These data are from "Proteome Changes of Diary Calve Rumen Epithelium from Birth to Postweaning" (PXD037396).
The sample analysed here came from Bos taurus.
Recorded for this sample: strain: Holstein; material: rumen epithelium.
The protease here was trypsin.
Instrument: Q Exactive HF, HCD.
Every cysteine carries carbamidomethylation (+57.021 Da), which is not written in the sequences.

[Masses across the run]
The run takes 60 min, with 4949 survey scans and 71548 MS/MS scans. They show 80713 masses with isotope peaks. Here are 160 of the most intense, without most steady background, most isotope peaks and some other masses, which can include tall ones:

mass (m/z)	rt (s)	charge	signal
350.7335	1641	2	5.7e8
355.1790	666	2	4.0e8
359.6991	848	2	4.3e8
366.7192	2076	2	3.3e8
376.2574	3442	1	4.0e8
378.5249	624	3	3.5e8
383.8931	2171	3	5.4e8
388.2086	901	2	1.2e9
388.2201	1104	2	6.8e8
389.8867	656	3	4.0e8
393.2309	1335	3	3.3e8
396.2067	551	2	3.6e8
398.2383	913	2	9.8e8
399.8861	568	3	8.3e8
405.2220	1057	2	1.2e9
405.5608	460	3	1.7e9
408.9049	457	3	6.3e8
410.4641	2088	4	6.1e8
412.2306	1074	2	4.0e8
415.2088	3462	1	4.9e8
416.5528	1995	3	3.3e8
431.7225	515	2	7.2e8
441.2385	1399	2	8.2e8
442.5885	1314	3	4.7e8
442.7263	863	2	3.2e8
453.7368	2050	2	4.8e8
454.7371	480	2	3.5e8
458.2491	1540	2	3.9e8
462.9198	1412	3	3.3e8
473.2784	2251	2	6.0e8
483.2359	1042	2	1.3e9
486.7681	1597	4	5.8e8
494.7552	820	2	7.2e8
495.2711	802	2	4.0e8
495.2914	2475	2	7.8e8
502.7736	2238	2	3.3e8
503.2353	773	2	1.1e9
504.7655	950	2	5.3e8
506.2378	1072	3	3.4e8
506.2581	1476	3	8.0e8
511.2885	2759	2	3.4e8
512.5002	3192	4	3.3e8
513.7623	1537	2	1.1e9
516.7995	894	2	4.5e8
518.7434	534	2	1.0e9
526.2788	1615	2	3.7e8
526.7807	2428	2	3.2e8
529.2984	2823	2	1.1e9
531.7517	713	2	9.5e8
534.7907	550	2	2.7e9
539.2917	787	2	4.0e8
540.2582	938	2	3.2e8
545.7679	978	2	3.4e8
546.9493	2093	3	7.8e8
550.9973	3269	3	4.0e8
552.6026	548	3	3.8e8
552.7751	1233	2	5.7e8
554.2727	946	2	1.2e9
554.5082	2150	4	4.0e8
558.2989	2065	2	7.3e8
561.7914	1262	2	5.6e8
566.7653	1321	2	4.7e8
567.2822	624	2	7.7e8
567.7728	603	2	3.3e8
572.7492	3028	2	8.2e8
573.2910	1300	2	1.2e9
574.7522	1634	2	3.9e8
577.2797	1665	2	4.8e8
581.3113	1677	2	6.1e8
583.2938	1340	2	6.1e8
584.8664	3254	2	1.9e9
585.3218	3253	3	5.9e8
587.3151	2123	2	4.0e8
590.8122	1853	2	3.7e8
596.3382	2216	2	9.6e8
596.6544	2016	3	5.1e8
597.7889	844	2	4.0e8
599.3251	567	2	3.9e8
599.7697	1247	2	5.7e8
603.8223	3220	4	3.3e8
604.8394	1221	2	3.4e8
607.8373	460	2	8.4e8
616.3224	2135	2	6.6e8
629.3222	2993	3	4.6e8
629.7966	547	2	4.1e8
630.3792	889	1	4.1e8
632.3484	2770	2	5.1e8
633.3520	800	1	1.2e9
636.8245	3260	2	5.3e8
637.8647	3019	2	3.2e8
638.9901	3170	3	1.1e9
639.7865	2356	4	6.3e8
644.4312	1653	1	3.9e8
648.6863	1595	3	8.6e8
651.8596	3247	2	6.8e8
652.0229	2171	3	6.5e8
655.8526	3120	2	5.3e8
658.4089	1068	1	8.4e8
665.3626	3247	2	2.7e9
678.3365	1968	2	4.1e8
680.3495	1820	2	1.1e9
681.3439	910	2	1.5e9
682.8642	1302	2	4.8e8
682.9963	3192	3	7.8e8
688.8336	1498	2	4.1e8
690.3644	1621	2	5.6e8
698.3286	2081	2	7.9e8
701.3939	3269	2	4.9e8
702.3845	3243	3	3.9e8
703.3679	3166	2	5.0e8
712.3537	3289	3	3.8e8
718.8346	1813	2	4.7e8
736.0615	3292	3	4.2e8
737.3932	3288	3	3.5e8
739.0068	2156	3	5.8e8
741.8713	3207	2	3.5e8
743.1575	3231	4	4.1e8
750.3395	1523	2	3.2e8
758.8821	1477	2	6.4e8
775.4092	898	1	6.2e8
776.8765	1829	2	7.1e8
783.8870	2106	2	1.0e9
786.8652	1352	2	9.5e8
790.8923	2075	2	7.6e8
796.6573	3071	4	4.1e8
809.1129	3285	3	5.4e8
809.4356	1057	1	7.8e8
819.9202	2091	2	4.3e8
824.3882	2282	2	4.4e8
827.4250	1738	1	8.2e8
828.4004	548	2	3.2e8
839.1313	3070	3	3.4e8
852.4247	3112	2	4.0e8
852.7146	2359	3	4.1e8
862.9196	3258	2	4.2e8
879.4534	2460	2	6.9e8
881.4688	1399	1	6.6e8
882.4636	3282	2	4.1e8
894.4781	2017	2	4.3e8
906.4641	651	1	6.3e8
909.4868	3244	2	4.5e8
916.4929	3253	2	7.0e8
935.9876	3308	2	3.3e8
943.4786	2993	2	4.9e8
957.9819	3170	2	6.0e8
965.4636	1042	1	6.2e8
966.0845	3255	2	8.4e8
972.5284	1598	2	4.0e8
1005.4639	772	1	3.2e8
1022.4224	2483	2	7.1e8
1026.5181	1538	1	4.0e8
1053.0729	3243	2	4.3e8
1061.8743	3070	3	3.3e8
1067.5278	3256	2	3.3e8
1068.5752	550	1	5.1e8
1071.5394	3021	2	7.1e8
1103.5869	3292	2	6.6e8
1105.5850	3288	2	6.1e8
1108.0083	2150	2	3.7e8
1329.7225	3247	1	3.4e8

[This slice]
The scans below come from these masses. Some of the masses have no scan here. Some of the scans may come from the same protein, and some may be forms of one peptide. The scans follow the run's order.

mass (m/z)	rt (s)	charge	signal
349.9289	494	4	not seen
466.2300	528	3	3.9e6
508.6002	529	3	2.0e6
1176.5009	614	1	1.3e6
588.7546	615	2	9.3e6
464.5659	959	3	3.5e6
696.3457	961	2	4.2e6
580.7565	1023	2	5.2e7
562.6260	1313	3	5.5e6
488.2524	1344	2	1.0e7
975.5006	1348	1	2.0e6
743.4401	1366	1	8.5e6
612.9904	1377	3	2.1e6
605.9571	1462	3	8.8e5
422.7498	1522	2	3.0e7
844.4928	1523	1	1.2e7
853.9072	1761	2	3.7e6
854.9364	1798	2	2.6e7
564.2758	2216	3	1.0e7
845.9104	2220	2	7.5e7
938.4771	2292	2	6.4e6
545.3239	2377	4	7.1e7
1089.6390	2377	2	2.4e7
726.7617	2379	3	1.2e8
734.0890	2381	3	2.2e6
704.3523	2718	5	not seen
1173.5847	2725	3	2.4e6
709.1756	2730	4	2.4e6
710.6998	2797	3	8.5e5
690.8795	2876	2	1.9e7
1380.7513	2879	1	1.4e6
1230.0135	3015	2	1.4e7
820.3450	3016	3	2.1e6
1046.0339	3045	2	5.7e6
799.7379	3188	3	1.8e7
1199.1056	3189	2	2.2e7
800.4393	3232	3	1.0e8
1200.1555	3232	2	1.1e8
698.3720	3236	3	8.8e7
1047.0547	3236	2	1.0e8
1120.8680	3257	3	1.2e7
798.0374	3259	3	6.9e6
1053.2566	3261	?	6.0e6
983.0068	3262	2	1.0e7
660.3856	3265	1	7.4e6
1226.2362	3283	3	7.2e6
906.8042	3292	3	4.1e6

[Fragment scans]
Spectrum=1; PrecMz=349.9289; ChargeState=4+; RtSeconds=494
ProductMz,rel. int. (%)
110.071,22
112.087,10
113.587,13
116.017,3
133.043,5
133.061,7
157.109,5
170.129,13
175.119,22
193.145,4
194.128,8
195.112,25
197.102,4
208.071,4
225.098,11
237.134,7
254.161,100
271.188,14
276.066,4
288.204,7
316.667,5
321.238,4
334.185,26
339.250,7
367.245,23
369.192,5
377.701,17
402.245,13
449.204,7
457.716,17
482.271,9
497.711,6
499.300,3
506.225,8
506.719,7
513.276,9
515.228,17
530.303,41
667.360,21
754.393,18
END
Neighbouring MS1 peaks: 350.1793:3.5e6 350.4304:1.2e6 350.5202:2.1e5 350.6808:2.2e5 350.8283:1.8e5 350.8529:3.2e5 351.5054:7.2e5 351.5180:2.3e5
Peaks accounted for:
110.07,imm H
112.09,imm R-NH3
133.04,imm C(cam)
157.11,y(1)-H2O
175.12,y(1)
197.10,internal SH-CO
225.10,internal SH
237.13,b(2)-NH3
254.16,b(2)
276.07,internal DC
288.20,y(2)
334.19,y(5)²⁺
339.25,a(3)
367.25,b(3)
369.19,y(6)-NH3²⁺
377.70,y(6)²⁺
402.25,y(3)
449.20,y(7)-NH3²⁺
457.72,y(7)²⁺
482.27,b(4)
506.23,y(8)-H2O²⁺
506.72,y(8)-NH3²⁺
513.28,y(4)-NH3
515.23,y(8)²⁺
530.30,y(4)
667.36,y(5)
754.39,y(6)
Suggested sequence: RPIDCSHQNLR at M+1 (confident)
From: Alpha-2-macroglobulin like 1 (A2ML1, F1MB32)

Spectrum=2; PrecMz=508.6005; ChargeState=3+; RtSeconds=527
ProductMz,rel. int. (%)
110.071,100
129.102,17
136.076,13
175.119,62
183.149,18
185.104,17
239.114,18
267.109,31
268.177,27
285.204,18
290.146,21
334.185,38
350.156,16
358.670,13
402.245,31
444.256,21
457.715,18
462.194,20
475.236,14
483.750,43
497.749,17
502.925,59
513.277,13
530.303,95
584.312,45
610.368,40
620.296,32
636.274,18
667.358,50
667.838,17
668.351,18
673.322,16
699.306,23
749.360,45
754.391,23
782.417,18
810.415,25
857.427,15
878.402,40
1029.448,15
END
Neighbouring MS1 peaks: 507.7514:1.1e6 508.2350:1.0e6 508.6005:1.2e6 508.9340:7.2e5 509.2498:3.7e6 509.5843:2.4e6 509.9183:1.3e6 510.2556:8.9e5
Peaks accounted for:
110.07,imm H
175.12,y(1)
268.18,b(2)-NH3
285.20,b(2)
334.19,y(5)²⁺
402.25,y(3)
457.72,y(7)²⁺
497.75,b(8)²⁺
502.93,parent-NH3³⁺
513.28,y(4)-NH3
530.30,y(4)
610.37,b(5)
620.30,y(10)²⁺
667.36,y(5)
754.39,y(6)
857.43,b(7)
1029.45,y(8)
Suggested sequence: KRPIDCSHQNLR (confident)
From: Alpha-2-macroglobulin like 1 (A2ML1, F1MB32)

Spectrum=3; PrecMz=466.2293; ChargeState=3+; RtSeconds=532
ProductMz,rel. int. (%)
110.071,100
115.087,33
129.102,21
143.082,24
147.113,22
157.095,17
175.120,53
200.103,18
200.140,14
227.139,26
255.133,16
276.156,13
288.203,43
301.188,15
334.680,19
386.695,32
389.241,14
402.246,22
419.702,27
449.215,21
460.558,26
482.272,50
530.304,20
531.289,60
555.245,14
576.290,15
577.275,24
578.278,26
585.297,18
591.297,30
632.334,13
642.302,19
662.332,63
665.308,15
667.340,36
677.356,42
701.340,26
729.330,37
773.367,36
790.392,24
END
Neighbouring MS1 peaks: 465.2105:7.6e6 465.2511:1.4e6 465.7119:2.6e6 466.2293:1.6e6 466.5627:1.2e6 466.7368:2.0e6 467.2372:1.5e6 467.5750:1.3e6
Peaks accounted for:
110.07,imm H
175.12,y(1)
288.20,y(2)
334.68,y(5)²⁺
460.56,parent-NH3³⁺
482.27,b(4)
531.29,y(4)
555.25,b(9)²⁺
642.30,b(5)
701.34,a(6)
729.33,b(6)
Suggested sequence: RPIDCSHQN(deam)LR (leaning); else RPIDCSHQ(deam)NLR (doubtful)
These differ only in where the modification sits.
From: Alpha-2-macroglobulin like 1 (A2ML1, F1MB32)

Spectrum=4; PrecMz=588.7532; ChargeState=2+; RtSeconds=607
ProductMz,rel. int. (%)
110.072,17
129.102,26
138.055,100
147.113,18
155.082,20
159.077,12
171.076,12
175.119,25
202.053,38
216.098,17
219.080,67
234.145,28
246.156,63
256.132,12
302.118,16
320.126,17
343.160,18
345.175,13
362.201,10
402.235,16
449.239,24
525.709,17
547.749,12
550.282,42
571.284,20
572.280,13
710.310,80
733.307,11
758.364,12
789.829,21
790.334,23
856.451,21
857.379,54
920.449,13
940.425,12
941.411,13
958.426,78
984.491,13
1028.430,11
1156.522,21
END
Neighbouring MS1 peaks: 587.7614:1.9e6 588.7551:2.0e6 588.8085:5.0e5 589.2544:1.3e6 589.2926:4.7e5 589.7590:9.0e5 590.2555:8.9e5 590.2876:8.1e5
Peaks accounted for:
129.10,y(1)-H2O
147.11,y(1)
155.08,b(2)-CH4SO
216.10,internal SQ
219.08,b(2)
234.15,y(2)
302.12,b(3)-H2O
320.13,b(3)
345.18,y(3)-NH3
362.20,y(3)
449.24,y(4)
550.28,y(5)
710.31,y(6)
857.38,y(7)
940.43,y(8)-H2O
941.41,y(8)-NH3
958.43,y(8)
Suggested sequence: AM(ox)TFCTSQSK (confident)
From: Alpha-2-macroglobulin like 1 (A2ML1, F1MB32)

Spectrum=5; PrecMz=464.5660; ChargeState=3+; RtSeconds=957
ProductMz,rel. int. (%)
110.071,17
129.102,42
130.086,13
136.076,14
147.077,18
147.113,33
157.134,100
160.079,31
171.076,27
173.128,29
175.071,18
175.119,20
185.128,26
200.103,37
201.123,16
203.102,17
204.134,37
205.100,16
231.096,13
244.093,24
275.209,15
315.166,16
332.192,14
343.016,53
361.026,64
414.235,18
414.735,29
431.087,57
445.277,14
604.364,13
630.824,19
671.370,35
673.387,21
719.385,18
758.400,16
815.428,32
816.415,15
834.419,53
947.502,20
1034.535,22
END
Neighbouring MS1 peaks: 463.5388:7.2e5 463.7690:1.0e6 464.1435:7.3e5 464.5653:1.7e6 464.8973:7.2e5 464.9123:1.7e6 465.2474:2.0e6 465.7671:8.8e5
Peaks accounted for:
129.10,y(1)-H2O
130.09,y(1)-NH3
147.11,y(1)
204.13,y(2)
205.10,a(2)
315.17,y(3)-NH3
332.19,y(3)
445.28,y(4)
630.82,y(11)²⁺
673.39,y(6)
Suggested sequence: MTEDNKDLLQGK (confident)
From: Protein disulfide-isomerase A3 (PDIA3, P38657)

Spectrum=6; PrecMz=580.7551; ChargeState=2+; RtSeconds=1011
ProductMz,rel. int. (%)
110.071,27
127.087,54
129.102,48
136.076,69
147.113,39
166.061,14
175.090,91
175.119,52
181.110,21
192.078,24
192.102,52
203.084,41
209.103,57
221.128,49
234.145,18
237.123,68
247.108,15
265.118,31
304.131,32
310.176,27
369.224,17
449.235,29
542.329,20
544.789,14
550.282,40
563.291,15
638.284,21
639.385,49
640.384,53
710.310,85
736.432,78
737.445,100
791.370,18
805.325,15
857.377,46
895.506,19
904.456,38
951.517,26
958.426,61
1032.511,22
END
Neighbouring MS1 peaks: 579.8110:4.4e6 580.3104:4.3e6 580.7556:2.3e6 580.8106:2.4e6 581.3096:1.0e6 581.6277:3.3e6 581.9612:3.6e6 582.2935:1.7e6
Compared with scan 4, the neutral mass is about 16.00 Da lighter. Recurring here: that scan's y(1), y(2), y(4), y(5), y(6), y(7) and y(8). Moved by the same mass: that scan's b(2) to 203.08, b(3) to 304.13.
Peaks accounted for:
129.10,y(1)-H2O
147.11,y(1)
175.09,a(2)
203.08,b(2)
234.15,y(2)
304.13,b(3)
449.24,y(4)
550.28,y(5)
710.31,y(6)
857.38,y(7)
958.43,y(8)
Suggested sequence: AMTFCTSQSK (confident)
From: Alpha-2-macroglobulin like 1 (A2ML1, F1MB32)

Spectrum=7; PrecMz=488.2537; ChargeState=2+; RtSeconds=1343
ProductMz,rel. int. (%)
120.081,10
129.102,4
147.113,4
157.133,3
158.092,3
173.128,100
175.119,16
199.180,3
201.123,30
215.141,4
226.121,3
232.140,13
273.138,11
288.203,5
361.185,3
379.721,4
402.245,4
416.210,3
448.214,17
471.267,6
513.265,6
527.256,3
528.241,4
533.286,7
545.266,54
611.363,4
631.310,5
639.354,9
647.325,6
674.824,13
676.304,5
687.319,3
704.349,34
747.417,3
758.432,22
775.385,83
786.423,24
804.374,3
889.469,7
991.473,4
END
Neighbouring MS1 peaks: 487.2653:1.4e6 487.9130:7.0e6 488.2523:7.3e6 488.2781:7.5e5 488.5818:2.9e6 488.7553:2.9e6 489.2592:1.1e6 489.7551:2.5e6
Peaks accounted for:
158.09,y(1)-NH3
173.13,a(2)
175.12,y(1)
201.12,b(2)
288.20,y(2)
402.25,y(3)
533.29,y(4)
647.33,y(5)
687.32,y(6)-NH3
704.35,y(6)
775.39,y(7)
Suggested sequence: SLAGNMNIR (confident)
From: Alpha-2-macroglobulin like 1 (A2ML1, F1MB32)

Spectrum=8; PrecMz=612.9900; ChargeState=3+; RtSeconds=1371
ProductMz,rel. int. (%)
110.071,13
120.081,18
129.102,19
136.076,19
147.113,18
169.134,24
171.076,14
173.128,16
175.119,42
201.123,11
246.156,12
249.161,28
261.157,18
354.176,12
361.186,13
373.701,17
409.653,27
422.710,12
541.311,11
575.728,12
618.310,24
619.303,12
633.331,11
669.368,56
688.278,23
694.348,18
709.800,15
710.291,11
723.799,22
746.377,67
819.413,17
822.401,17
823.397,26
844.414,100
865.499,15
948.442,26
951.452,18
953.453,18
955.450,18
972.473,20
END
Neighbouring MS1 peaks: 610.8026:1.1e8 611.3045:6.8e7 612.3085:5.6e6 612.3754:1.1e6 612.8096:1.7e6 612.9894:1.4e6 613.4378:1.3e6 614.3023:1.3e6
Peaks accounted for:
120.08,imm F
175.12,y(1)
422.71,y(7)²⁺
541.31,b(5)
669.37,b(6)
844.41,y(7)
865.50,b(8)
955.45,y(8)-NH3
972.47,y(8)
Suggested sequence: KPAPFQPVQPEESQVR (fairly confident)
From: Alpha-2-macroglobulin like 1 (A2ML1, F1MB32)

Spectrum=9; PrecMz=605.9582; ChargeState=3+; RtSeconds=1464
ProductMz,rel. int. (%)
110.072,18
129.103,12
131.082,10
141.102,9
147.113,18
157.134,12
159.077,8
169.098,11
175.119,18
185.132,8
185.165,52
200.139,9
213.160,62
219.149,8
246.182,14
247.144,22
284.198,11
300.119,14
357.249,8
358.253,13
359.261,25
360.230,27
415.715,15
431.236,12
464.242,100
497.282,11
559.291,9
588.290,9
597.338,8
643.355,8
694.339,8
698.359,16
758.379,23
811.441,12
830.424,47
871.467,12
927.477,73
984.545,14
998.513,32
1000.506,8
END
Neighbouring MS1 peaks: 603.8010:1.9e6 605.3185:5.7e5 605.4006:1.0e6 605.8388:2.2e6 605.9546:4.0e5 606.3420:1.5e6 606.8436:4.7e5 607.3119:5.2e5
Peaks accounted for:
110.07,imm H
131.08,a(2)
159.08,b(2)
175.12,y(1)
431.24,y(4)
559.29,y(5)
Suggested sequence: SAQN(-nh3)FQHTFNVQAANR (doubtful); else SAQ(-nh3)NFQHTFNVQAANR (doubtful); else SAQNFQ(-nh3)HTFNVQAANR (doubtful); else SAQNFQHTFN(-nh3)VQAANR (doubtful)
These differ only in where the modification sits.
From: Alpha-2-macroglobulin like 1 (A2ML1, F1MB32), if the peptide is right

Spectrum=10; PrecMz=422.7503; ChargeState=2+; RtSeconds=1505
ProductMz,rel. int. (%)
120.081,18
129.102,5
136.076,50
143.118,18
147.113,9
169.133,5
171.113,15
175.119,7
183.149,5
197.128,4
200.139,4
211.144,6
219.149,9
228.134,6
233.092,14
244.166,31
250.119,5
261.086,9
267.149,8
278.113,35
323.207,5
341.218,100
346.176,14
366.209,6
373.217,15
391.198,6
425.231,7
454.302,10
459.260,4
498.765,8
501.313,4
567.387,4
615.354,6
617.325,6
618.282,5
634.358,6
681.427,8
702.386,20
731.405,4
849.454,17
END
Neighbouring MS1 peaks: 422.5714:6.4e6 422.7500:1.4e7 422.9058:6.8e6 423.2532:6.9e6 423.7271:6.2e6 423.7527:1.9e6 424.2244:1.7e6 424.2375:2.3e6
Peaks accounted for:
129.10,y(1)-H2O
136.08,imm Y
147.11,y(1)
183.15,internal LP-CO
200.14,internal NI-CO
211.14,internal LP
228.13,internal NI
244.17,y(2)
250.12,a(2)
261.09,b(2)-NH3
278.11,b(2)
323.21,y(3)-H2O
341.22,y(3)
391.20,b(3)
454.30,y(4)
567.39,y(5)
681.43,y(6)
Suggested sequence: YNILPPK (confident)
From: Alpha-2-macroglobulin like 1 (A2ML1, F1MB32)

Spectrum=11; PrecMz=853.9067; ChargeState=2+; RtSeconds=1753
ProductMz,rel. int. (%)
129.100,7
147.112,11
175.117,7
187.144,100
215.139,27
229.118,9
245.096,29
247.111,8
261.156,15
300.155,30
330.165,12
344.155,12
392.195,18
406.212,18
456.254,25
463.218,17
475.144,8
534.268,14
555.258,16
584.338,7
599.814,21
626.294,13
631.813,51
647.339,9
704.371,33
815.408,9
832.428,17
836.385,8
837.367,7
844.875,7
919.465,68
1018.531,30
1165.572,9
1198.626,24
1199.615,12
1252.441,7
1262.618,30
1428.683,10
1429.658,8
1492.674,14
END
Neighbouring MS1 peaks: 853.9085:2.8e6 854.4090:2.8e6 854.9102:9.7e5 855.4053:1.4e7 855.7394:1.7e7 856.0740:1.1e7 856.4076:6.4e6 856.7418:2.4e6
Peaks accounted for:
129.10,y(1)-H2O
147.11,y(1)
187.14,a(2)
215.14,b(2)
229.12,internal ID
245.10,internal PM(ox)
247.11,internal M(ox)V
330.17,b(3)
406.21,y(3)
475.14,internal DDPM(ox)
534.27,y(4)
599.81,y(11)-CH4SO²⁺
631.81,y(11)²⁺
704.37,y(6)
815.41,y(7)-NH3
832.43,y(7)
919.47,y(8)
1018.53,y(9)
1165.57,y(10)
1198.63,y(11)-CH4SO
1262.62,y(11)
1428.68,y(13)-CH4SO
1492.67,y(13)
Suggested sequence: TIDDPM(ox)VSQGLQCVK (confident)
From: Alpha-2-macroglobulin like 1 (A2ML1, F1MB32)

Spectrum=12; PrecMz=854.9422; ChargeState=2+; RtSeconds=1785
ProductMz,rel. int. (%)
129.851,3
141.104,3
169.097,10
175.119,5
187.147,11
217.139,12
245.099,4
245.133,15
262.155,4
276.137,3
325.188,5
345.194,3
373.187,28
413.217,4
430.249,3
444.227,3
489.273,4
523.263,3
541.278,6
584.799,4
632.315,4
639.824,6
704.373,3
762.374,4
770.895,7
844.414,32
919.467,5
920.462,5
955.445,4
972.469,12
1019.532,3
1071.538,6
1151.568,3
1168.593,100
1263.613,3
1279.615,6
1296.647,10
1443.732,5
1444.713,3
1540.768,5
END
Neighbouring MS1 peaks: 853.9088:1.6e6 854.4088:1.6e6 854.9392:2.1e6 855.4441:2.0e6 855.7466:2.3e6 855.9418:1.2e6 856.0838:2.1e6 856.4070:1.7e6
Against scan 8, the neutral mass is about 128.08 Da lighter. Recurring here: that scan's y(1), y(7) and y(8). Shifted by that mass: scan 8's b(6) to 541.28 (b(5) here).
Peaks accounted for:
141.10,a(2)
169.10,b(2)
175.12,y(1)
325.19,internal QPV
373.19,internal PFQ
413.22,b(4)
489.27,y(4)
523.26,b(5)-H2O
541.28,b(5)
584.80,y(10)²⁺
639.82,y(11)-H2O²⁺
762.37,y(13)-NH3²⁺
770.90,y(13)²⁺
844.41,y(7)
955.45,y(8)-NH3
972.47,y(8)
1071.54,y(9)
1151.57,y(10)-NH3
1168.59,y(10)
1279.62,y(11)-NH3
1296.65,y(11)
1443.73,y(12)
1540.77,y(13)
Suggested sequence: PAPFQPVQPEESQVR (confident)
From: Alpha-2-macroglobulin like 1 (A2ML1, F1MB32)

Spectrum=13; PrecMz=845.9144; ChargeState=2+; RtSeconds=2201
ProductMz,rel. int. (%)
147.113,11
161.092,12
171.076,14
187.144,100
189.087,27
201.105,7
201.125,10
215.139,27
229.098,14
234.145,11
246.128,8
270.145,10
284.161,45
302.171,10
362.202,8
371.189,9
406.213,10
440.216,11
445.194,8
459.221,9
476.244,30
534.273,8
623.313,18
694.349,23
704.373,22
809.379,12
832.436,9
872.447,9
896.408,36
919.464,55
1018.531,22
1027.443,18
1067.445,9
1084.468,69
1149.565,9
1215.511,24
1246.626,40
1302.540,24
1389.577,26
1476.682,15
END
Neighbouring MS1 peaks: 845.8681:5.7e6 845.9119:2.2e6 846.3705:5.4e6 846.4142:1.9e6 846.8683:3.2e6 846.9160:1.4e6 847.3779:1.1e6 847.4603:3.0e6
Relative to scan 11, this peptide measures about 15.98 Da lighter. Recurring here: scan 11's b(2), y(1), y(3), y(4), y(6), y(7), y(8) and y(9). Moved by the same mass: that scan's y(10) to 1149.57, y(11) to 1246.63, y(13) to 1476.68.
Peaks accounted for:
147.11,y(1)
187.14,a(2)
201.11,internal PM-CO
215.14,b(2)
229.10,internal PM
302.17,a(3)
406.21,y(3)
445.19,b(4)
534.27,y(4)
704.37,y(6)
832.44,y(7)
919.46,y(8)
1018.53,y(9)
1027.44,b(10)-NH3
1149.57,y(10)
1246.63,y(11)
1476.68,y(13)
Suggested sequence: TIDDPMVSQGLQCVK (confident)
From: Alpha-2-macroglobulin like 1 (A2ML1, F1MB32)
Likely interfering peptide: STLSSMGMSDAFNQSK, 2+, precursor 845.87. Ions: b(2) 189.09, y(2) 234.15, y(3) 362.20, y(4) 476.24, y(5) 623.31, y(6) 694.35, y(7) 809.38, y(8) 896.41, y(10) 1084.47, y(11) 1215.51, y(12) 1302.54, y(13) 1389.58

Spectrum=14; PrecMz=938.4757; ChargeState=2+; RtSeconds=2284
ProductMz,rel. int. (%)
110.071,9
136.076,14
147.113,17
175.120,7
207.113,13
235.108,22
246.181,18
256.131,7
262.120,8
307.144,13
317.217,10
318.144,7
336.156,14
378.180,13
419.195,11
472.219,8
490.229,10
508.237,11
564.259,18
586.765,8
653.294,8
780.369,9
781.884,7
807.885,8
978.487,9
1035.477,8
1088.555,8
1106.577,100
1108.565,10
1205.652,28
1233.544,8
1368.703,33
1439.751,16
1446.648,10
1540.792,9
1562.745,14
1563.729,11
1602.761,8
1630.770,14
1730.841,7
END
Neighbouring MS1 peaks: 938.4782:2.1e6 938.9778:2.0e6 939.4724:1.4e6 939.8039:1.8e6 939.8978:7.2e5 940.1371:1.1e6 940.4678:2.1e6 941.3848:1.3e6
Peaks accounted for:
136.08,imm Y
147.11,y(1)
207.11,a(2)
235.11,b(2)
246.18,y(2)
317.22,y(3)
318.14,b(3)-H2O
336.16,b(3)
419.20,b(4)-H2O
490.23,b(5)-H2O
508.24,b(5)
653.29,b(6)-H2O
1088.56,y(10)-H2O
1106.58,y(10)
1205.65,y(11)
1233.54,b(11)
1368.70,y(12)
1439.75,y(13)
1446.65,b(13)
1540.79,y(14)
1630.77,b(15)
Suggested sequence: YATTAYVPSEQVNLAVK and a sodium ion in place of a proton (+21.982 Da), position not fixed by the fragments (fairly confident)
From: Alpha-2-macroglobulin like 1 (A2ML1, F1MB32)

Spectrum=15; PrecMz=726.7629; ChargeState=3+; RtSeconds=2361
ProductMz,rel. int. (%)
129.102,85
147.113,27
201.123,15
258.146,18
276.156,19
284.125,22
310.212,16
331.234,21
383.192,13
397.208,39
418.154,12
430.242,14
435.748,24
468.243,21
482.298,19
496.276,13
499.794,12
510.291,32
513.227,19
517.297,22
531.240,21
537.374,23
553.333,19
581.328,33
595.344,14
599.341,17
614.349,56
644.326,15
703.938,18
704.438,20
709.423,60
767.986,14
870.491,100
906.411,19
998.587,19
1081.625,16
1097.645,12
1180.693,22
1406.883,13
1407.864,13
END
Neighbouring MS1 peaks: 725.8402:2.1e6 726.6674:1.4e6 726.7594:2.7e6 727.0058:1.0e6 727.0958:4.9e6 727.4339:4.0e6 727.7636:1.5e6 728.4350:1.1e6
Peaks accounted for:
129.10,y(1)-H2O
147.11,y(1)
258.15,y(2)-H2O
276.16,y(2)
284.13,internal PEG
310.21,internal PVL
383.19,internal PEGV
418.15,b(5)
435.75,y(8)²⁺
496.28,internal PEGVL
499.79,y(9)²⁺
513.23,b(6)-H2O
531.24,b(6)
537.37,internal PVLVK
595.34,internal PEGVLV
644.33,b(7)
703.94,y(13)²⁺
704.44,y(13)²⁺ isotope
767.99,y(14)²⁺
870.49,y(8)
998.59,y(9)
1081.63,b(11)
1097.65,y(10)
1180.69,b(12)
Suggested sequence: GGSDTLIKPVLVKPEGVLVEK (fairly confident)
From: Alpha-2-macroglobulin like 1 (A2ML1, F1MB32)

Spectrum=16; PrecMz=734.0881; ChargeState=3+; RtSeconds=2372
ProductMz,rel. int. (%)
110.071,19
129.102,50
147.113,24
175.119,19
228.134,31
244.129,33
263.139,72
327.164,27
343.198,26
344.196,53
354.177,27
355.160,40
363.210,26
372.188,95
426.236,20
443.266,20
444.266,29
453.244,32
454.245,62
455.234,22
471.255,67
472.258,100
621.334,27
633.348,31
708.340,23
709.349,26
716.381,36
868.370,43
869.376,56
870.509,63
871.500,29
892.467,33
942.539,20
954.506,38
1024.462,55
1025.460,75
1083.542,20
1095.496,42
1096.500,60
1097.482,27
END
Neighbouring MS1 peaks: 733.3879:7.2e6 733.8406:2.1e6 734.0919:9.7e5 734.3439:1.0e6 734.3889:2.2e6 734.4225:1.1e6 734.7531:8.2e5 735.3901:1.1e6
Peaks accounted for:
129.10,y(1)-H2O
147.11,y(1)
870.51,y(8)
Suggested sequence: GGSDTLIKPVLVKPEGVLVEK and a sodium ion in place of a proton (+21.982 Da), position not fixed by the fragments (doubtful); else ILHGEQYLELHKPIPRAGK at M+1 (doubtful)
More than one peptide fits the precursor and some of the fragments.
From: Alpha-2-macroglobulin like 1 (A2ML1, F1MB32), if the peptide is right

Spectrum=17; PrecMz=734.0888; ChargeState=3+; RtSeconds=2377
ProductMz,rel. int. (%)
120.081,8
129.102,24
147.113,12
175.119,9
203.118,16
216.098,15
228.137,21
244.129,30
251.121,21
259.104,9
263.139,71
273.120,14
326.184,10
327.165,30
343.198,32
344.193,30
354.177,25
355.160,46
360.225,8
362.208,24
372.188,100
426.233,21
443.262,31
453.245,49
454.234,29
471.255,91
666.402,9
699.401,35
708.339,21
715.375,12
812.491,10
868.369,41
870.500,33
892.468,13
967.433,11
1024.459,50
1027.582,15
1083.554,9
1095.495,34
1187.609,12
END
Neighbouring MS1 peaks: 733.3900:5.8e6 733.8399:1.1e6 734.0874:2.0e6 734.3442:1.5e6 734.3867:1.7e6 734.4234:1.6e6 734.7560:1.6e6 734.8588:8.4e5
Peaks accounted for: -
Suggested sequence: none found

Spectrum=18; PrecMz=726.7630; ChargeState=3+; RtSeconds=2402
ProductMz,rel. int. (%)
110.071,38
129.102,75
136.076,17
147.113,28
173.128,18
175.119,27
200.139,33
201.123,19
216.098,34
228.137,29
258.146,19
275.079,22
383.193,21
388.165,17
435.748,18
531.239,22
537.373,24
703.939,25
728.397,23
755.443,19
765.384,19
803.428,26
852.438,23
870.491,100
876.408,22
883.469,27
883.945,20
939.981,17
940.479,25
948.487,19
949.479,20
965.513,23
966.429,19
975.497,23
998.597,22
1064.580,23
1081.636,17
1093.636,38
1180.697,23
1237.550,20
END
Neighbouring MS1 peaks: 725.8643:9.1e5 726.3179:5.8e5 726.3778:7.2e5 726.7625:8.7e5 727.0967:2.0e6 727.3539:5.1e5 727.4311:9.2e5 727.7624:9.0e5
The same precursor as scan 15. Shared peaks include that scan's b(6), b(11), b(12), y(1), y(8), y(8)²⁺, y(9) and y(13)²⁺.
Peaks accounted for:
129.10,y(1)-H2O
147.11,y(1)
258.15,y(2)-H2O
383.19,internal PEGV
435.75,y(8)²⁺
531.24,b(6)
537.37,internal PVLVK
703.94,y(13)²⁺
755.44,y(7)-H2O
852.44,b(9)-NH3
870.49,y(8)
998.60,y(9)
1064.58,b(11)-NH3
1081.64,b(11)
1180.70,b(12)
Suggested sequence: GGSDTLIKPVLVKPEGVLVEK (fairly confident)
From: Alpha-2-macroglobulin like 1 (A2ML1, F1MB32)

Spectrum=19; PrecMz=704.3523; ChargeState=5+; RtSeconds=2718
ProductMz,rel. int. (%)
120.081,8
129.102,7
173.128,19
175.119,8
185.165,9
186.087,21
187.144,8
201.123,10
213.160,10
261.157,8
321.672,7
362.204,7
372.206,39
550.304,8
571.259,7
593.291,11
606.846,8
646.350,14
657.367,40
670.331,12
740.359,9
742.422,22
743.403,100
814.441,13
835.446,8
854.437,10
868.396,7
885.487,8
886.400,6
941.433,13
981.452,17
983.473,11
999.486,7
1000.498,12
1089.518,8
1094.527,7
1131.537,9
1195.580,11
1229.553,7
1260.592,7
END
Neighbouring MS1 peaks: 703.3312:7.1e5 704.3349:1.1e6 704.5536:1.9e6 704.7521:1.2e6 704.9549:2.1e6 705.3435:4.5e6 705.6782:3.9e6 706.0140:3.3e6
Peaks accounted for:
120.08,imm F
129.10,y(1)-H2O
261.16,y(2)
362.20,y(3)
550.30,y(9)²⁺
571.26,b(5)
606.85,y(10)²⁺
657.37,y(11)²⁺
670.33,b(6)
742.42,y(13)²⁺
835.45,y(15)²⁺
868.40,b(8)-H2O
886.40,b(8)
999.49,b(9)
1089.52,y(19)²⁺
1195.58,b(11)-NH3
Suggested sequence: FAHTNVESLVNKYDDDGEGITLFRPSHLTNK (fairly confident)
From: Protein disulfide-isomerase A3 (PDIA3, P38657)

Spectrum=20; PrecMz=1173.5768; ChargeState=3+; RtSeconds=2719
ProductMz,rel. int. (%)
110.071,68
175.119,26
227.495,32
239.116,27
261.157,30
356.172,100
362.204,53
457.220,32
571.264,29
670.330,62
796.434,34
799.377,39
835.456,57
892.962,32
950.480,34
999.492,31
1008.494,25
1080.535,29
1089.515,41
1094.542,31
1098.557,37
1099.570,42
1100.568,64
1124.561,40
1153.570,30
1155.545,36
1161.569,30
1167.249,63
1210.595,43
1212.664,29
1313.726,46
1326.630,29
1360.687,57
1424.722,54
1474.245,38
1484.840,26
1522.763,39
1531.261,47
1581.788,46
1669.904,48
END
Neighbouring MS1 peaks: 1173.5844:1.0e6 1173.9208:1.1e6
Peaks accounted for:
110.07,imm H
239.12,internal HT
261.16,y(2)
356.17,b(3)
362.20,y(3)
457.22,b(4)
571.26,b(5)
670.33,b(6)
796.43,y(7)
799.38,b(7)
835.46,y(15)²⁺
892.96,y(16)²⁺
950.48,y(17)²⁺
999.49,b(9)
1080.54,b(10)-H2O
1089.52,y(19)²⁺
1098.56,b(10)
1153.57,y(20)²⁺
1167.25,parent-H2O³⁺
1210.60,y(21)²⁺
1313.73,y(11)
1424.72,y(25)²⁺
1474.25,y(26)²⁺
1522.76,y(27)-NH3²⁺
1531.26,y(27)²⁺
1581.79,y(28)²⁺
1669.90,y(15)
Suggested sequence: FAHTNVESLVNKYDDDGEGITLFRPSHLTNK at M+1 (confident)
From: Protein disulfide-isomerase A3 (PDIA3, P38657)

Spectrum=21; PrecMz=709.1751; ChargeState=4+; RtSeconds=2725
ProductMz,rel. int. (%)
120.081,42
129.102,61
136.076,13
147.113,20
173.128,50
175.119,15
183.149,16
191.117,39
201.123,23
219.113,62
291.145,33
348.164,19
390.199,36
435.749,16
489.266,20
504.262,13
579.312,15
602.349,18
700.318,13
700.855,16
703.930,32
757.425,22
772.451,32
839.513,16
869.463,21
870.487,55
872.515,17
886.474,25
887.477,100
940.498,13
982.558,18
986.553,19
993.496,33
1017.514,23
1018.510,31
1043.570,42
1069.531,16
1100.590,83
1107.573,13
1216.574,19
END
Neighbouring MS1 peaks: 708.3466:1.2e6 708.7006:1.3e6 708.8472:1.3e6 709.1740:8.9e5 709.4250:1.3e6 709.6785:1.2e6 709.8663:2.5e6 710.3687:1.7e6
Compared with scan 18, the neutral mass is about 655.40 Da heavier. Shared peaks include that scan's y(1), y(8), y(8)²⁺ and y(13)²⁺.
Peaks accounted for:
120.08,imm F
129.10,y(1)-H2O
147.11,y(1)
191.12,a(2)
219.11,b(2)
435.75,y(8)²⁺
703.93,y(13)²⁺
839.51,y(24)³⁺
870.49,y(8)
872.52,y(25)³⁺
Suggested sequence: AFVPLKGGSDTLIKPVLVKPEGVLVEK (tentative)
From: Alpha-2-macroglobulin like 1 (A2ML1, F1MB32), if the peptide is right

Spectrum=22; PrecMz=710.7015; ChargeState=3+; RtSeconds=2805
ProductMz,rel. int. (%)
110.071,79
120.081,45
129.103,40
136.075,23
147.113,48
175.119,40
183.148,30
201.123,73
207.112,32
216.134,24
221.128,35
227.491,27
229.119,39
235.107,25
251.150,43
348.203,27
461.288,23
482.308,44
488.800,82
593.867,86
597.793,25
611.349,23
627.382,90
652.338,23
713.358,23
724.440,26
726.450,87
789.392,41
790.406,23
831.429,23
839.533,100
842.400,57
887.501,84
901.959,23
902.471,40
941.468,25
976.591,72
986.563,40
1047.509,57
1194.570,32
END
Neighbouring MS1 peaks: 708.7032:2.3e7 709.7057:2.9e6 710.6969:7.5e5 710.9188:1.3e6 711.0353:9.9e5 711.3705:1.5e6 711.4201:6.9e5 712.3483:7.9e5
Peaks accounted for:
110.07,imm H
129.10,y(1)-H2O
147.11,y(1)
216.13,y(2)-H2O
652.34,y(6)
713.36,b(6)
789.39,y(7)
790.41,b(14)²⁺
842.40,b(7)
902.47,y(8)
941.47,b(8)
Suggested sequence: NLRDVDEVSSLLHTSVMSK (fairly confident)
From: T-complex protein 1 subunit theta (CCT8, Q3ZCI9)
Likely interfering peptide: SNSFVYLEPLPR, 2+, precursor 711.38. Ions: y(1) 175.12, y(4) 482.31, y(5) 611.35, y(6) 724.44, y(7) 887.50, y(8) 986.56

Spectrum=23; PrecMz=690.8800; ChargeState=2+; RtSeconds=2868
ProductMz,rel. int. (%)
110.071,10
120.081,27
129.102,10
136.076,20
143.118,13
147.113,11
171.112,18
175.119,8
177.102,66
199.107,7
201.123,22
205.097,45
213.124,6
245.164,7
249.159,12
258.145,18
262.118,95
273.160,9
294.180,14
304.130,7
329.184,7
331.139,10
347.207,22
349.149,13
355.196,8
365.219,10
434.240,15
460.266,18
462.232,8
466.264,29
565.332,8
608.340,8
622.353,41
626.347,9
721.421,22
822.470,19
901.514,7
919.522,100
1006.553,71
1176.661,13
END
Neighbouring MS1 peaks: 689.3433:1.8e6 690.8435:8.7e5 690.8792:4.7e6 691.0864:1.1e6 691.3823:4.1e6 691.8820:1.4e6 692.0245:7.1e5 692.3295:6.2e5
Peaks accounted for:
120.08,imm F
129.10,y(1)-H2O
143.12,internal GL-CO
147.11,y(1)
171.11,internal GL
177.10,a(2)
199.11,internal PT
201.12,internal LS
205.10,b(2)
258.15,internal GLS
262.12,b(3)
294.18,y(2)
329.18,internal GVTA
347.21,y(3)-H2O
355.20,internal GLSP
365.22,y(3)
434.24,a(5)
460.27,y(9)²⁺
462.23,b(5)
466.26,y(4)
565.33,y(5)
622.35,y(6)
721.42,y(7)
822.47,y(8)
901.51,y(9)-H2O
919.52,y(9)
1006.55,y(10)
1176.66,y(12)
Suggested sequence: GFGLSPTVGVTAFK (confident)
From: Alpha-2-macroglobulin like 1 (A2ML1, F1MB32)

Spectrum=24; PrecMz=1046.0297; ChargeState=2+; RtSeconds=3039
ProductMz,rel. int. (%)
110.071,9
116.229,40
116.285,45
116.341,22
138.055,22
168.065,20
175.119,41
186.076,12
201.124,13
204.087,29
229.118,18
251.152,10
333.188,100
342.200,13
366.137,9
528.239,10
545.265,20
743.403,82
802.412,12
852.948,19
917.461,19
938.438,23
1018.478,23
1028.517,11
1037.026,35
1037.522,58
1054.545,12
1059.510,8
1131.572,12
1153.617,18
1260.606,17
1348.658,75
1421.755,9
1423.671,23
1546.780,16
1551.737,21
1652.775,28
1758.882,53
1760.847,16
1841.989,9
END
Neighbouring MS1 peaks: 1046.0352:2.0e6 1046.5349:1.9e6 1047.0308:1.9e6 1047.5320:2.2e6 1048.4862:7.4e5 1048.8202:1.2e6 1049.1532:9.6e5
Peaks accounted for:
175.12,y(1)
201.12,internal SI
333.19,y(3)
528.24,y(5)-NH3
545.27,y(5)
743.40,y(7)
852.95,y(16)²⁺
917.46,y(17)²⁺
938.44,b(9)
1037.03,parent-H2O²⁺
1037.52,b(10)
1054.55,y(10)
1153.62,y(11)
1348.66,b(13)
1546.78,b(15)
1758.88,b(17)
Suggested sequence: VASESISLEVPVDVVPDSAR plus a sodium ion in place of a proton (+21.982 Da), site not determined (tentative)
From: Alpha-2-macroglobulin like 1 (A2ML1, F1MB32), if the peptide is right

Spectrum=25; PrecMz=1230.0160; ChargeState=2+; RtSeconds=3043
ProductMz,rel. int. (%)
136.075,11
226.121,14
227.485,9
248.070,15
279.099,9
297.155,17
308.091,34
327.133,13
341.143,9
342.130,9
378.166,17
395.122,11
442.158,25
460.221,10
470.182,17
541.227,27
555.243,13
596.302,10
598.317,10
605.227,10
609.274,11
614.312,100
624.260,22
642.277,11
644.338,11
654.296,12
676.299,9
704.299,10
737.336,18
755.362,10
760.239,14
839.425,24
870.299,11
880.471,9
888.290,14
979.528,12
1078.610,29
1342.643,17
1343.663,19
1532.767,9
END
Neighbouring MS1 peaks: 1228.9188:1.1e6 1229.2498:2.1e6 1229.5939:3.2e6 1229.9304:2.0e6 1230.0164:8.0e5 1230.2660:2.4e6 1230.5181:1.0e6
Peaks accounted for:
136.08,imm Y
308.09,y(2)
342.13,internal PDE
378.17,b(3)
395.12,y(3)
442.16,internal YDY
541.23,b(4)
555.24,internal DYYL
676.30,a(5)
704.30,b(5)
760.24,y(6)
870.30,y(7)-H2O
888.29,y(7)
Suggested sequence: VYDYYLPDEQATIQYSDSCE (fairly confident)
From: Alpha-2-macroglobulin like 1 (A2ML1, F1MB32)

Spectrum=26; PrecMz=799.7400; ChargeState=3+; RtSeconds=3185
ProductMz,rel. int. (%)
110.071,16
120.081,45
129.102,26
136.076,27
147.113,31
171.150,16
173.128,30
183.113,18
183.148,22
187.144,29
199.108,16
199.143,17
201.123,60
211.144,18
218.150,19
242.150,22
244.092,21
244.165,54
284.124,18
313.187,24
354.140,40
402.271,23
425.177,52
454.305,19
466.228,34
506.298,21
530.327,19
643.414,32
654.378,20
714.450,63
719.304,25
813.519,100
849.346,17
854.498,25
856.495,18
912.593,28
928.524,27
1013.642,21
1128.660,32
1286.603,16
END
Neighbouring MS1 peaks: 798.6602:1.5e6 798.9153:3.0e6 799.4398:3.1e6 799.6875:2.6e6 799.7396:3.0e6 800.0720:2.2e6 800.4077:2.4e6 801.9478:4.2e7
Peaks accounted for:
120.08,imm F
129.10,y(1)-H2O
136.08,imm Y
147.11,y(1)
171.15,internal VV-CO
199.14,internal VV
201.12,y(2)-NH3
218.15,y(2)
242.15,internal LQ
244.09,internal QD
313.19,internal ALQ
354.14,b(3)-NH3
402.27,y(4)
425.18,b(4)-NH3
530.33,y(5)
643.41,y(6)
714.45,y(7)
719.30,b(7)
813.52,y(8)
849.35,b(8)-NH3
912.59,y(9)
1013.64,y(10)
1128.66,y(11)
Suggested sequence: QQNAYGGFSSTQDTVVALQALAK (confident)
From: Alpha-2-macroglobulin like 1 (A2ML1, F1MB32)

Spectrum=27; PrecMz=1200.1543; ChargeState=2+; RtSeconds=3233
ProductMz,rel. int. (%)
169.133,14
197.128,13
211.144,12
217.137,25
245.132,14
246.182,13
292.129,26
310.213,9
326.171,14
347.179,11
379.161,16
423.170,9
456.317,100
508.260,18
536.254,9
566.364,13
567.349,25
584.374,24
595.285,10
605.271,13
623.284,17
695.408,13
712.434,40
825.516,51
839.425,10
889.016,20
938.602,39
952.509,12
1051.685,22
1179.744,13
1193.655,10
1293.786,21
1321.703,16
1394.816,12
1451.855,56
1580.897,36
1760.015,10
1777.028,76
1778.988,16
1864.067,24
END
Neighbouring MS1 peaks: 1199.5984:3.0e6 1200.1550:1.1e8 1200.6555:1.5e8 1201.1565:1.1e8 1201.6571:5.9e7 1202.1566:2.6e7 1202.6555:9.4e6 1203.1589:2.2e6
Peaks accounted for:
169.13,internal PV-CO
197.13,internal PV
211.14,internal PL
217.14,a(2)
245.13,b(2)
246.18,y(2)
292.13,internal SGF
310.21,internal PLV
326.17,internal PVE
379.16,internal SGFS
456.32,y(4)
508.26,a(5)
536.25,b(5)
567.35,y(5)-NH3
584.37,y(5)
605.27,b(6)-H2O
623.28,b(6)
695.41,y(6)-NH3
712.43,y(6)
825.52,y(7)
889.02,y(16)²⁺
938.60,y(8)
1051.69,y(9)
1179.74,y(10)
1293.79,y(11)
1451.86,y(13)
1580.90,y(14)
1777.03,y(16)
1864.07,y(17)
Suggested sequence: MLSGFSPVEGTNQLLLQQPLVK (confident)
From: Alpha-2-macroglobulin like 1 (A2ML1, F1MB32)

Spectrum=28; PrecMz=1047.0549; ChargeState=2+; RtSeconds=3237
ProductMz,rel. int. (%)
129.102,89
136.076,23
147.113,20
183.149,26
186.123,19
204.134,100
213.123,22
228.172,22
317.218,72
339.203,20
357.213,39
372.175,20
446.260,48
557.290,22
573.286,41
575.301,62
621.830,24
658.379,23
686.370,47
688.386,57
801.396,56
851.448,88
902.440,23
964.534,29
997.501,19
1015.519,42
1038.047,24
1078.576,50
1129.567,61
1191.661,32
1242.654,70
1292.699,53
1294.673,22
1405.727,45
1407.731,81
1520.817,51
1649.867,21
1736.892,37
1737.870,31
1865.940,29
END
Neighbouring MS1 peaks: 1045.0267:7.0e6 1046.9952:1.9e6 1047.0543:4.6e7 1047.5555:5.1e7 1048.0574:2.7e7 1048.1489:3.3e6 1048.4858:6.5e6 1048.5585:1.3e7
Peaks accounted for:
129.10,y(1)-H2O
136.08,imm Y
147.11,y(1)
186.12,y(2)-H2O
204.13,y(2)
228.17,b(2)
317.22,y(3)
339.20,b(3)-H2O
357.21,b(3)
372.18,internal LEE
446.26,y(4)
557.29,y(5)-H2O
573.29,b(5)
575.30,y(5)
621.83,b(11)²⁺
658.38,a(6)
686.37,b(6)
688.39,y(6)
801.40,b(7)
851.45,y(7)
902.44,b(8)
964.53,y(8)
1015.52,b(9)
1038.05,parent-H2O²⁺
1078.58,y(9)
1129.57,b(10)
1191.66,y(10)
1242.65,b(11)
1292.70,y(11)
1405.73,b(12)
1407.73,y(12)
1520.82,y(13)
1649.87,y(14)
1736.89,y(15)
1865.94,y(16)
Suggested sequence: KVESEIDTLNIYLEELGK (confident)
From: Alpha-2-macroglobulin like 1 (A2ML1, F1MB32)

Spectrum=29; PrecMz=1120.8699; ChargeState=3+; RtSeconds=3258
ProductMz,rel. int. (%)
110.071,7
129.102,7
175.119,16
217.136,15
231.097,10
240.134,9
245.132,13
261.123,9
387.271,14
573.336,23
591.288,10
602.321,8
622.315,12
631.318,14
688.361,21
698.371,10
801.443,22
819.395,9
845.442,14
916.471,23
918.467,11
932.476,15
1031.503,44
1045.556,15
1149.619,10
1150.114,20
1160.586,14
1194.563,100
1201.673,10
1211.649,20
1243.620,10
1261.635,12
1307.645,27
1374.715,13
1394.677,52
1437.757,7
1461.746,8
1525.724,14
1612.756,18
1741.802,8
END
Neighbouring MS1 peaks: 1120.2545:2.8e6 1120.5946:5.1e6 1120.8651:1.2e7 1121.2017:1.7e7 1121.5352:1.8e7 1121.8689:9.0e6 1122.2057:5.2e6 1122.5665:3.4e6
Peaks accounted for:
175.12,y(1)
231.10,b(2)
387.27,y(3)
573.34,y(5)
622.32,b(11)-H2O²⁺
631.32,b(11)²⁺
688.36,y(6)
698.37,b(6)
801.44,y(7)
845.44,b(7)
916.47,y(8)
932.48,b(8)
1031.50,y(9)
1045.56,b(9)
1160.59,b(10)
1194.56,y(10)
1243.62,b(11)-H2O
1261.64,b(11)
1307.65,y(11)
1374.72,b(12)
1394.68,y(12)
1461.75,b(13)
1525.72,y(13)
1612.76,y(14)
1741.80,y(15)
Suggested sequence: TEEKPIFSLDTISSAESMSIYDDIDADVLR (confident)
From: ATP synthase F(1) complex subunit gamma, mitochondrial (ATP5F1C, P05631)

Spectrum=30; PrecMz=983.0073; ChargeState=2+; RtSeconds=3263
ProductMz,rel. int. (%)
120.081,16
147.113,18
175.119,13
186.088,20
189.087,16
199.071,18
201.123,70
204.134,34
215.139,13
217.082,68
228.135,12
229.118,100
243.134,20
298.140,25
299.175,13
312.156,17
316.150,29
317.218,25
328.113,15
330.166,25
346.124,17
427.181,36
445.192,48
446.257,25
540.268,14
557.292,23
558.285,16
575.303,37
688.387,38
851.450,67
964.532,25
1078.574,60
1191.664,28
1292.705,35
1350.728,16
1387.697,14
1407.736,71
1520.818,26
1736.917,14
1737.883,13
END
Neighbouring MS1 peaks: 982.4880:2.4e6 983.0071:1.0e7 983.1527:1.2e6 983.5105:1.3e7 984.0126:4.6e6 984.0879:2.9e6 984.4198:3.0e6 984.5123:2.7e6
Against scan 28, the neutral mass is about 128.10 Da lighter. The peaks in common include scan 28's y(6), y(7), y(8), y(9), y(10), y(11), y(12) and y(13). Moved by the same mass: that scan's b(3) to 229.12 (b(2) here), b(5) to 445.19 (b(4) here).
Peaks accounted for:
147.11,y(1)
189.09,internal ES-CO
199.07,internal ES-H2O
201.12,a(2)
204.13,y(2)
215.14,internal TL
217.08,internal ES
228.14,internal LN
229.12,b(2)
243.13,internal EI
298.14,b(3)-H2O
312.16,internal SEI-H2O
316.15,b(3)
317.22,y(3)
328.11,internal ESE-H2O
330.17,internal SEI
346.12,internal ESE
427.18,b(4)-H2O
445.19,b(4)
446.26,y(4)
540.27,b(5)-H2O
557.29,y(5)-H2O
575.30,y(5)
688.39,y(6)
851.45,y(7)
964.53,y(8)
1078.57,y(9)
1191.66,y(10)
1292.71,y(11)
1407.74,y(12)
1520.82,y(13)
Suggested sequence: VESEIDTLNIYLEELGK (confident)
From: Alpha-2-macroglobulin like 1 (A2ML1, F1MB32)

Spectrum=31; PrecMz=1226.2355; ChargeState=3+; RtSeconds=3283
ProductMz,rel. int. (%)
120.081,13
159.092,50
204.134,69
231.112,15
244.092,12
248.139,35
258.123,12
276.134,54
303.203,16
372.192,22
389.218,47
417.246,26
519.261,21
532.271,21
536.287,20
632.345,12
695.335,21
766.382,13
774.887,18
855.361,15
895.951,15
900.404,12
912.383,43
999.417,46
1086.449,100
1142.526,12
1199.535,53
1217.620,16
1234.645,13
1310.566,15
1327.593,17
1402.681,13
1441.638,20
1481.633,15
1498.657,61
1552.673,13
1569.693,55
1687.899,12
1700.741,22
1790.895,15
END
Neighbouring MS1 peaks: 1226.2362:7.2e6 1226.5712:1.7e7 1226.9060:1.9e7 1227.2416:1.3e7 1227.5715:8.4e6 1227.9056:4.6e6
Peaks accounted for:
120.08,imm F
159.09,imm W
204.13,y(2)
244.09,internal QD
248.14,a(2)
258.12,b(2)-H2O
276.13,b(2)
303.20,y(3)
372.19,b(3)-NH3
389.22,b(3)
417.25,y(4)
519.26,b(4)-NH3
532.27,y(5)
536.29,b(4)
632.35,b(5)-NH3
695.34,y(6)
774.89,b(13)²⁺
855.36,y(7)
895.95,b(15)²⁺
912.38,y(8)
999.42,y(9)
1086.45,y(10)
1199.54,y(11)
1217.62,b(10)-NH3
1234.65,b(10)
1310.57,y(12)-NH3
1327.59,y(12)
1402.68,b(25)-H2O²⁺
1441.64,y(13)
1481.63,y(14)-NH3
1498.66,y(14)
1552.67,y(15)-NH3
1569.69,y(15)
1700.74,y(16)
1790.90,b(15)
Suggested sequence: QFIFIDDKNIQDALEWMAGNQLSSGCYDNVGK (confident)
From: Alpha-2-macroglobulin like 1 (A2ML1, F1MB32)

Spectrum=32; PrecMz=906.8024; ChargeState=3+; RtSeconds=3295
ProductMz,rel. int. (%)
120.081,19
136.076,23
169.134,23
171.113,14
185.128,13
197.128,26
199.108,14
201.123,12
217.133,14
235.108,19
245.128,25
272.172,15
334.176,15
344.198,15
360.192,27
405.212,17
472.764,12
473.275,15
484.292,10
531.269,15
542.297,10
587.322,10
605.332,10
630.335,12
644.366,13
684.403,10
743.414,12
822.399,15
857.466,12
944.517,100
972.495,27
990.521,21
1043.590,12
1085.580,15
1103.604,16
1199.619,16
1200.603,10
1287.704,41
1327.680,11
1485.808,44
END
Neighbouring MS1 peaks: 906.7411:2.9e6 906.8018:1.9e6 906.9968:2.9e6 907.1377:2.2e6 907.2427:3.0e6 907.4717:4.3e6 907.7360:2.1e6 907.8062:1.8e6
Peaks accounted for:
136.08,imm Y
235.11,b(2)
272.17,y(2)
334.18,b(3)
405.21,b(4)
531.27,y(4)
630.34,y(5)
743.41,y(6)
857.47,y(7)
972.50,y(8)
1085.58,y(9)
1199.62,y(10)
1327.68,y(11)
Suggested sequence: AYVAVLGDIM(ox)GTALQNLDNLVQMPR (confident)
From: Alpha-2-macroglobulin like 1 (A2ML1, F1MB32)

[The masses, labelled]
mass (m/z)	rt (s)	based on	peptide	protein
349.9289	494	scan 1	RPIDCSHQNLR at M+1	A2ML1
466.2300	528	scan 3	RPIDCSHQN(deam)LR (site uncertain)	A2ML1
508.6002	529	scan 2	KRPIDCSHQNLR	A2ML1
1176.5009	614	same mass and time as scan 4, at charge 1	AM(ox)TFCTSQSK	A2ML1
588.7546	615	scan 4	AM(ox)TFCTSQSK	A2ML1
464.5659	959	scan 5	MTEDNKDLLQGK	PDIA3
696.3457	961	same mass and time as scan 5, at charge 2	MTEDNKDLLQGK	PDIA3
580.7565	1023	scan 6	AMTFCTSQSK	A2ML1
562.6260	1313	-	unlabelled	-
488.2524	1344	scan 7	SLAGNMNIR	A2ML1
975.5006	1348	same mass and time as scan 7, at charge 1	SLAGNMNIR	A2ML1
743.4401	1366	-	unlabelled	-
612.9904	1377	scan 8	KPAPFQPVQPEESQVR	A2ML1
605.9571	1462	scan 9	SAQN(-nh3)FQHTFNVQAANR (only a guess)	A2ML1, if the peptide is right
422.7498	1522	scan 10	YNILPPK	A2ML1
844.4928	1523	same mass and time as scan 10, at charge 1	YNILPPK	A2ML1
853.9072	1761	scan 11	TIDDPM(ox)VSQGLQCVK	A2ML1
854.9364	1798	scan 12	PAPFQPVQPEESQVR	A2ML1
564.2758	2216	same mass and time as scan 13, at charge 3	TIDDPMVSQGLQCVK	A2ML1
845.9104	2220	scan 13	TIDDPMVSQGLQCVK	A2ML1
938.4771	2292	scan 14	YATTAYVPSEQVNLAVK, carrying a sodium ion in place of a proton (+21.982 Da) at an undetermined site	A2ML1
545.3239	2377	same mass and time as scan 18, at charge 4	GGSDTLIKPVLVKPEGVLVEK	A2ML1
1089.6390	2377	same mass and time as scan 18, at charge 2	GGSDTLIKPVLVKPEGVLVEK	A2ML1
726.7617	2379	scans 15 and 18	GGSDTLIKPVLVKPEGVLVEK	A2ML1
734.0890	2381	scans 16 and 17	GGSDTLIKPVLVKPEGVLVEK and a sodium ion in place of a proton (+21.982 Da), position not fixed by the fragments (only a guess)	A2ML1, if the peptide is right
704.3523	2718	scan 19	FAHTNVESLVNKYDDDGEGITLFRPSHLTNK	PDIA3
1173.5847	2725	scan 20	FAHTNVESLVNKYDDDGEGITLFRPSHLTNK at M+1	PDIA3
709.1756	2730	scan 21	AFVPLKGGSDTLIKPVLVKPEGVLVEK (uncertain)	A2ML1, if the peptide is right
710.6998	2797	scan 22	NLRDVDEVSSLLHTSVMSK	CCT8
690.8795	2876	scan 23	GFGLSPTVGVTAFK	A2ML1
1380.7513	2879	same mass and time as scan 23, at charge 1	GFGLSPTVGVTAFK	A2ML1
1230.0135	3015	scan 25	VYDYYLPDEQATIQYSDSCE	A2ML1
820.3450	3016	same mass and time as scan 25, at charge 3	VYDYYLPDEQATIQYSDSCE	A2ML1
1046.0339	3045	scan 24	VASESISLEVPVDVVPDSAR and a sodium ion in place of a proton (+21.982 Da), position not fixed by the fragments (only a guess)	A2ML1, if the peptide is right
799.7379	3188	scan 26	QQNAYGGFSSTQDTVVALQALAK	A2ML1
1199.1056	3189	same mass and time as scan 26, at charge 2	QQNAYGGFSSTQDTVVALQALAK	A2ML1
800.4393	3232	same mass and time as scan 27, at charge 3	MLSGFSPVEGTNQLLLQQPLVK	A2ML1
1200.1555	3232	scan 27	MLSGFSPVEGTNQLLLQQPLVK	A2ML1
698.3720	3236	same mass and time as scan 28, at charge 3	KVESEIDTLNIYLEELGK	A2ML1
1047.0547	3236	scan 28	KVESEIDTLNIYLEELGK	A2ML1
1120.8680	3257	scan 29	TEEKPIFSLDTISSAESMSIYDDIDADVLR	ATP5F1C
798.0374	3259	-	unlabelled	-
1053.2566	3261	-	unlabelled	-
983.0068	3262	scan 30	VESEIDTLNIYLEELGK	A2ML1
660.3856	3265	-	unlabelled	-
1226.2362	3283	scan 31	QFIFIDDKNIQDALEWMAGNQLSSGCYDNVGK	A2ML1
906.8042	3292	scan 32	AYVAVLGDIM(ox)GTALQNLDNLVQMPR	A2ML1

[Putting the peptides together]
- Scans 1, 2, 3, 4, 6, 7, 8, 10, 11, 12, 13, 14, 15, 18, 23, 25, 26, 27, 28, 30, 31 and 32: 18 peptides of Alpha-2-macroglobulin like 1 (A2ML1, F1MB32). These scans cover residues 690-701, 719-734, 769-792, 896-916, 948-972, 1054-1085, 1115-1129, 1149-1157, 1232-1271, 1320-1326, 1375-1414 and 1439-1458 of its 1458 residues. Scans 9, 16, 21 and 24 may belong here too.
- Scans 5, 19 and 20: 2 peptides of Protein disulfide-isomerase A3 (PDIA3, P38657). These scans cover residues 184-214 and 247-258 of its 505 residues.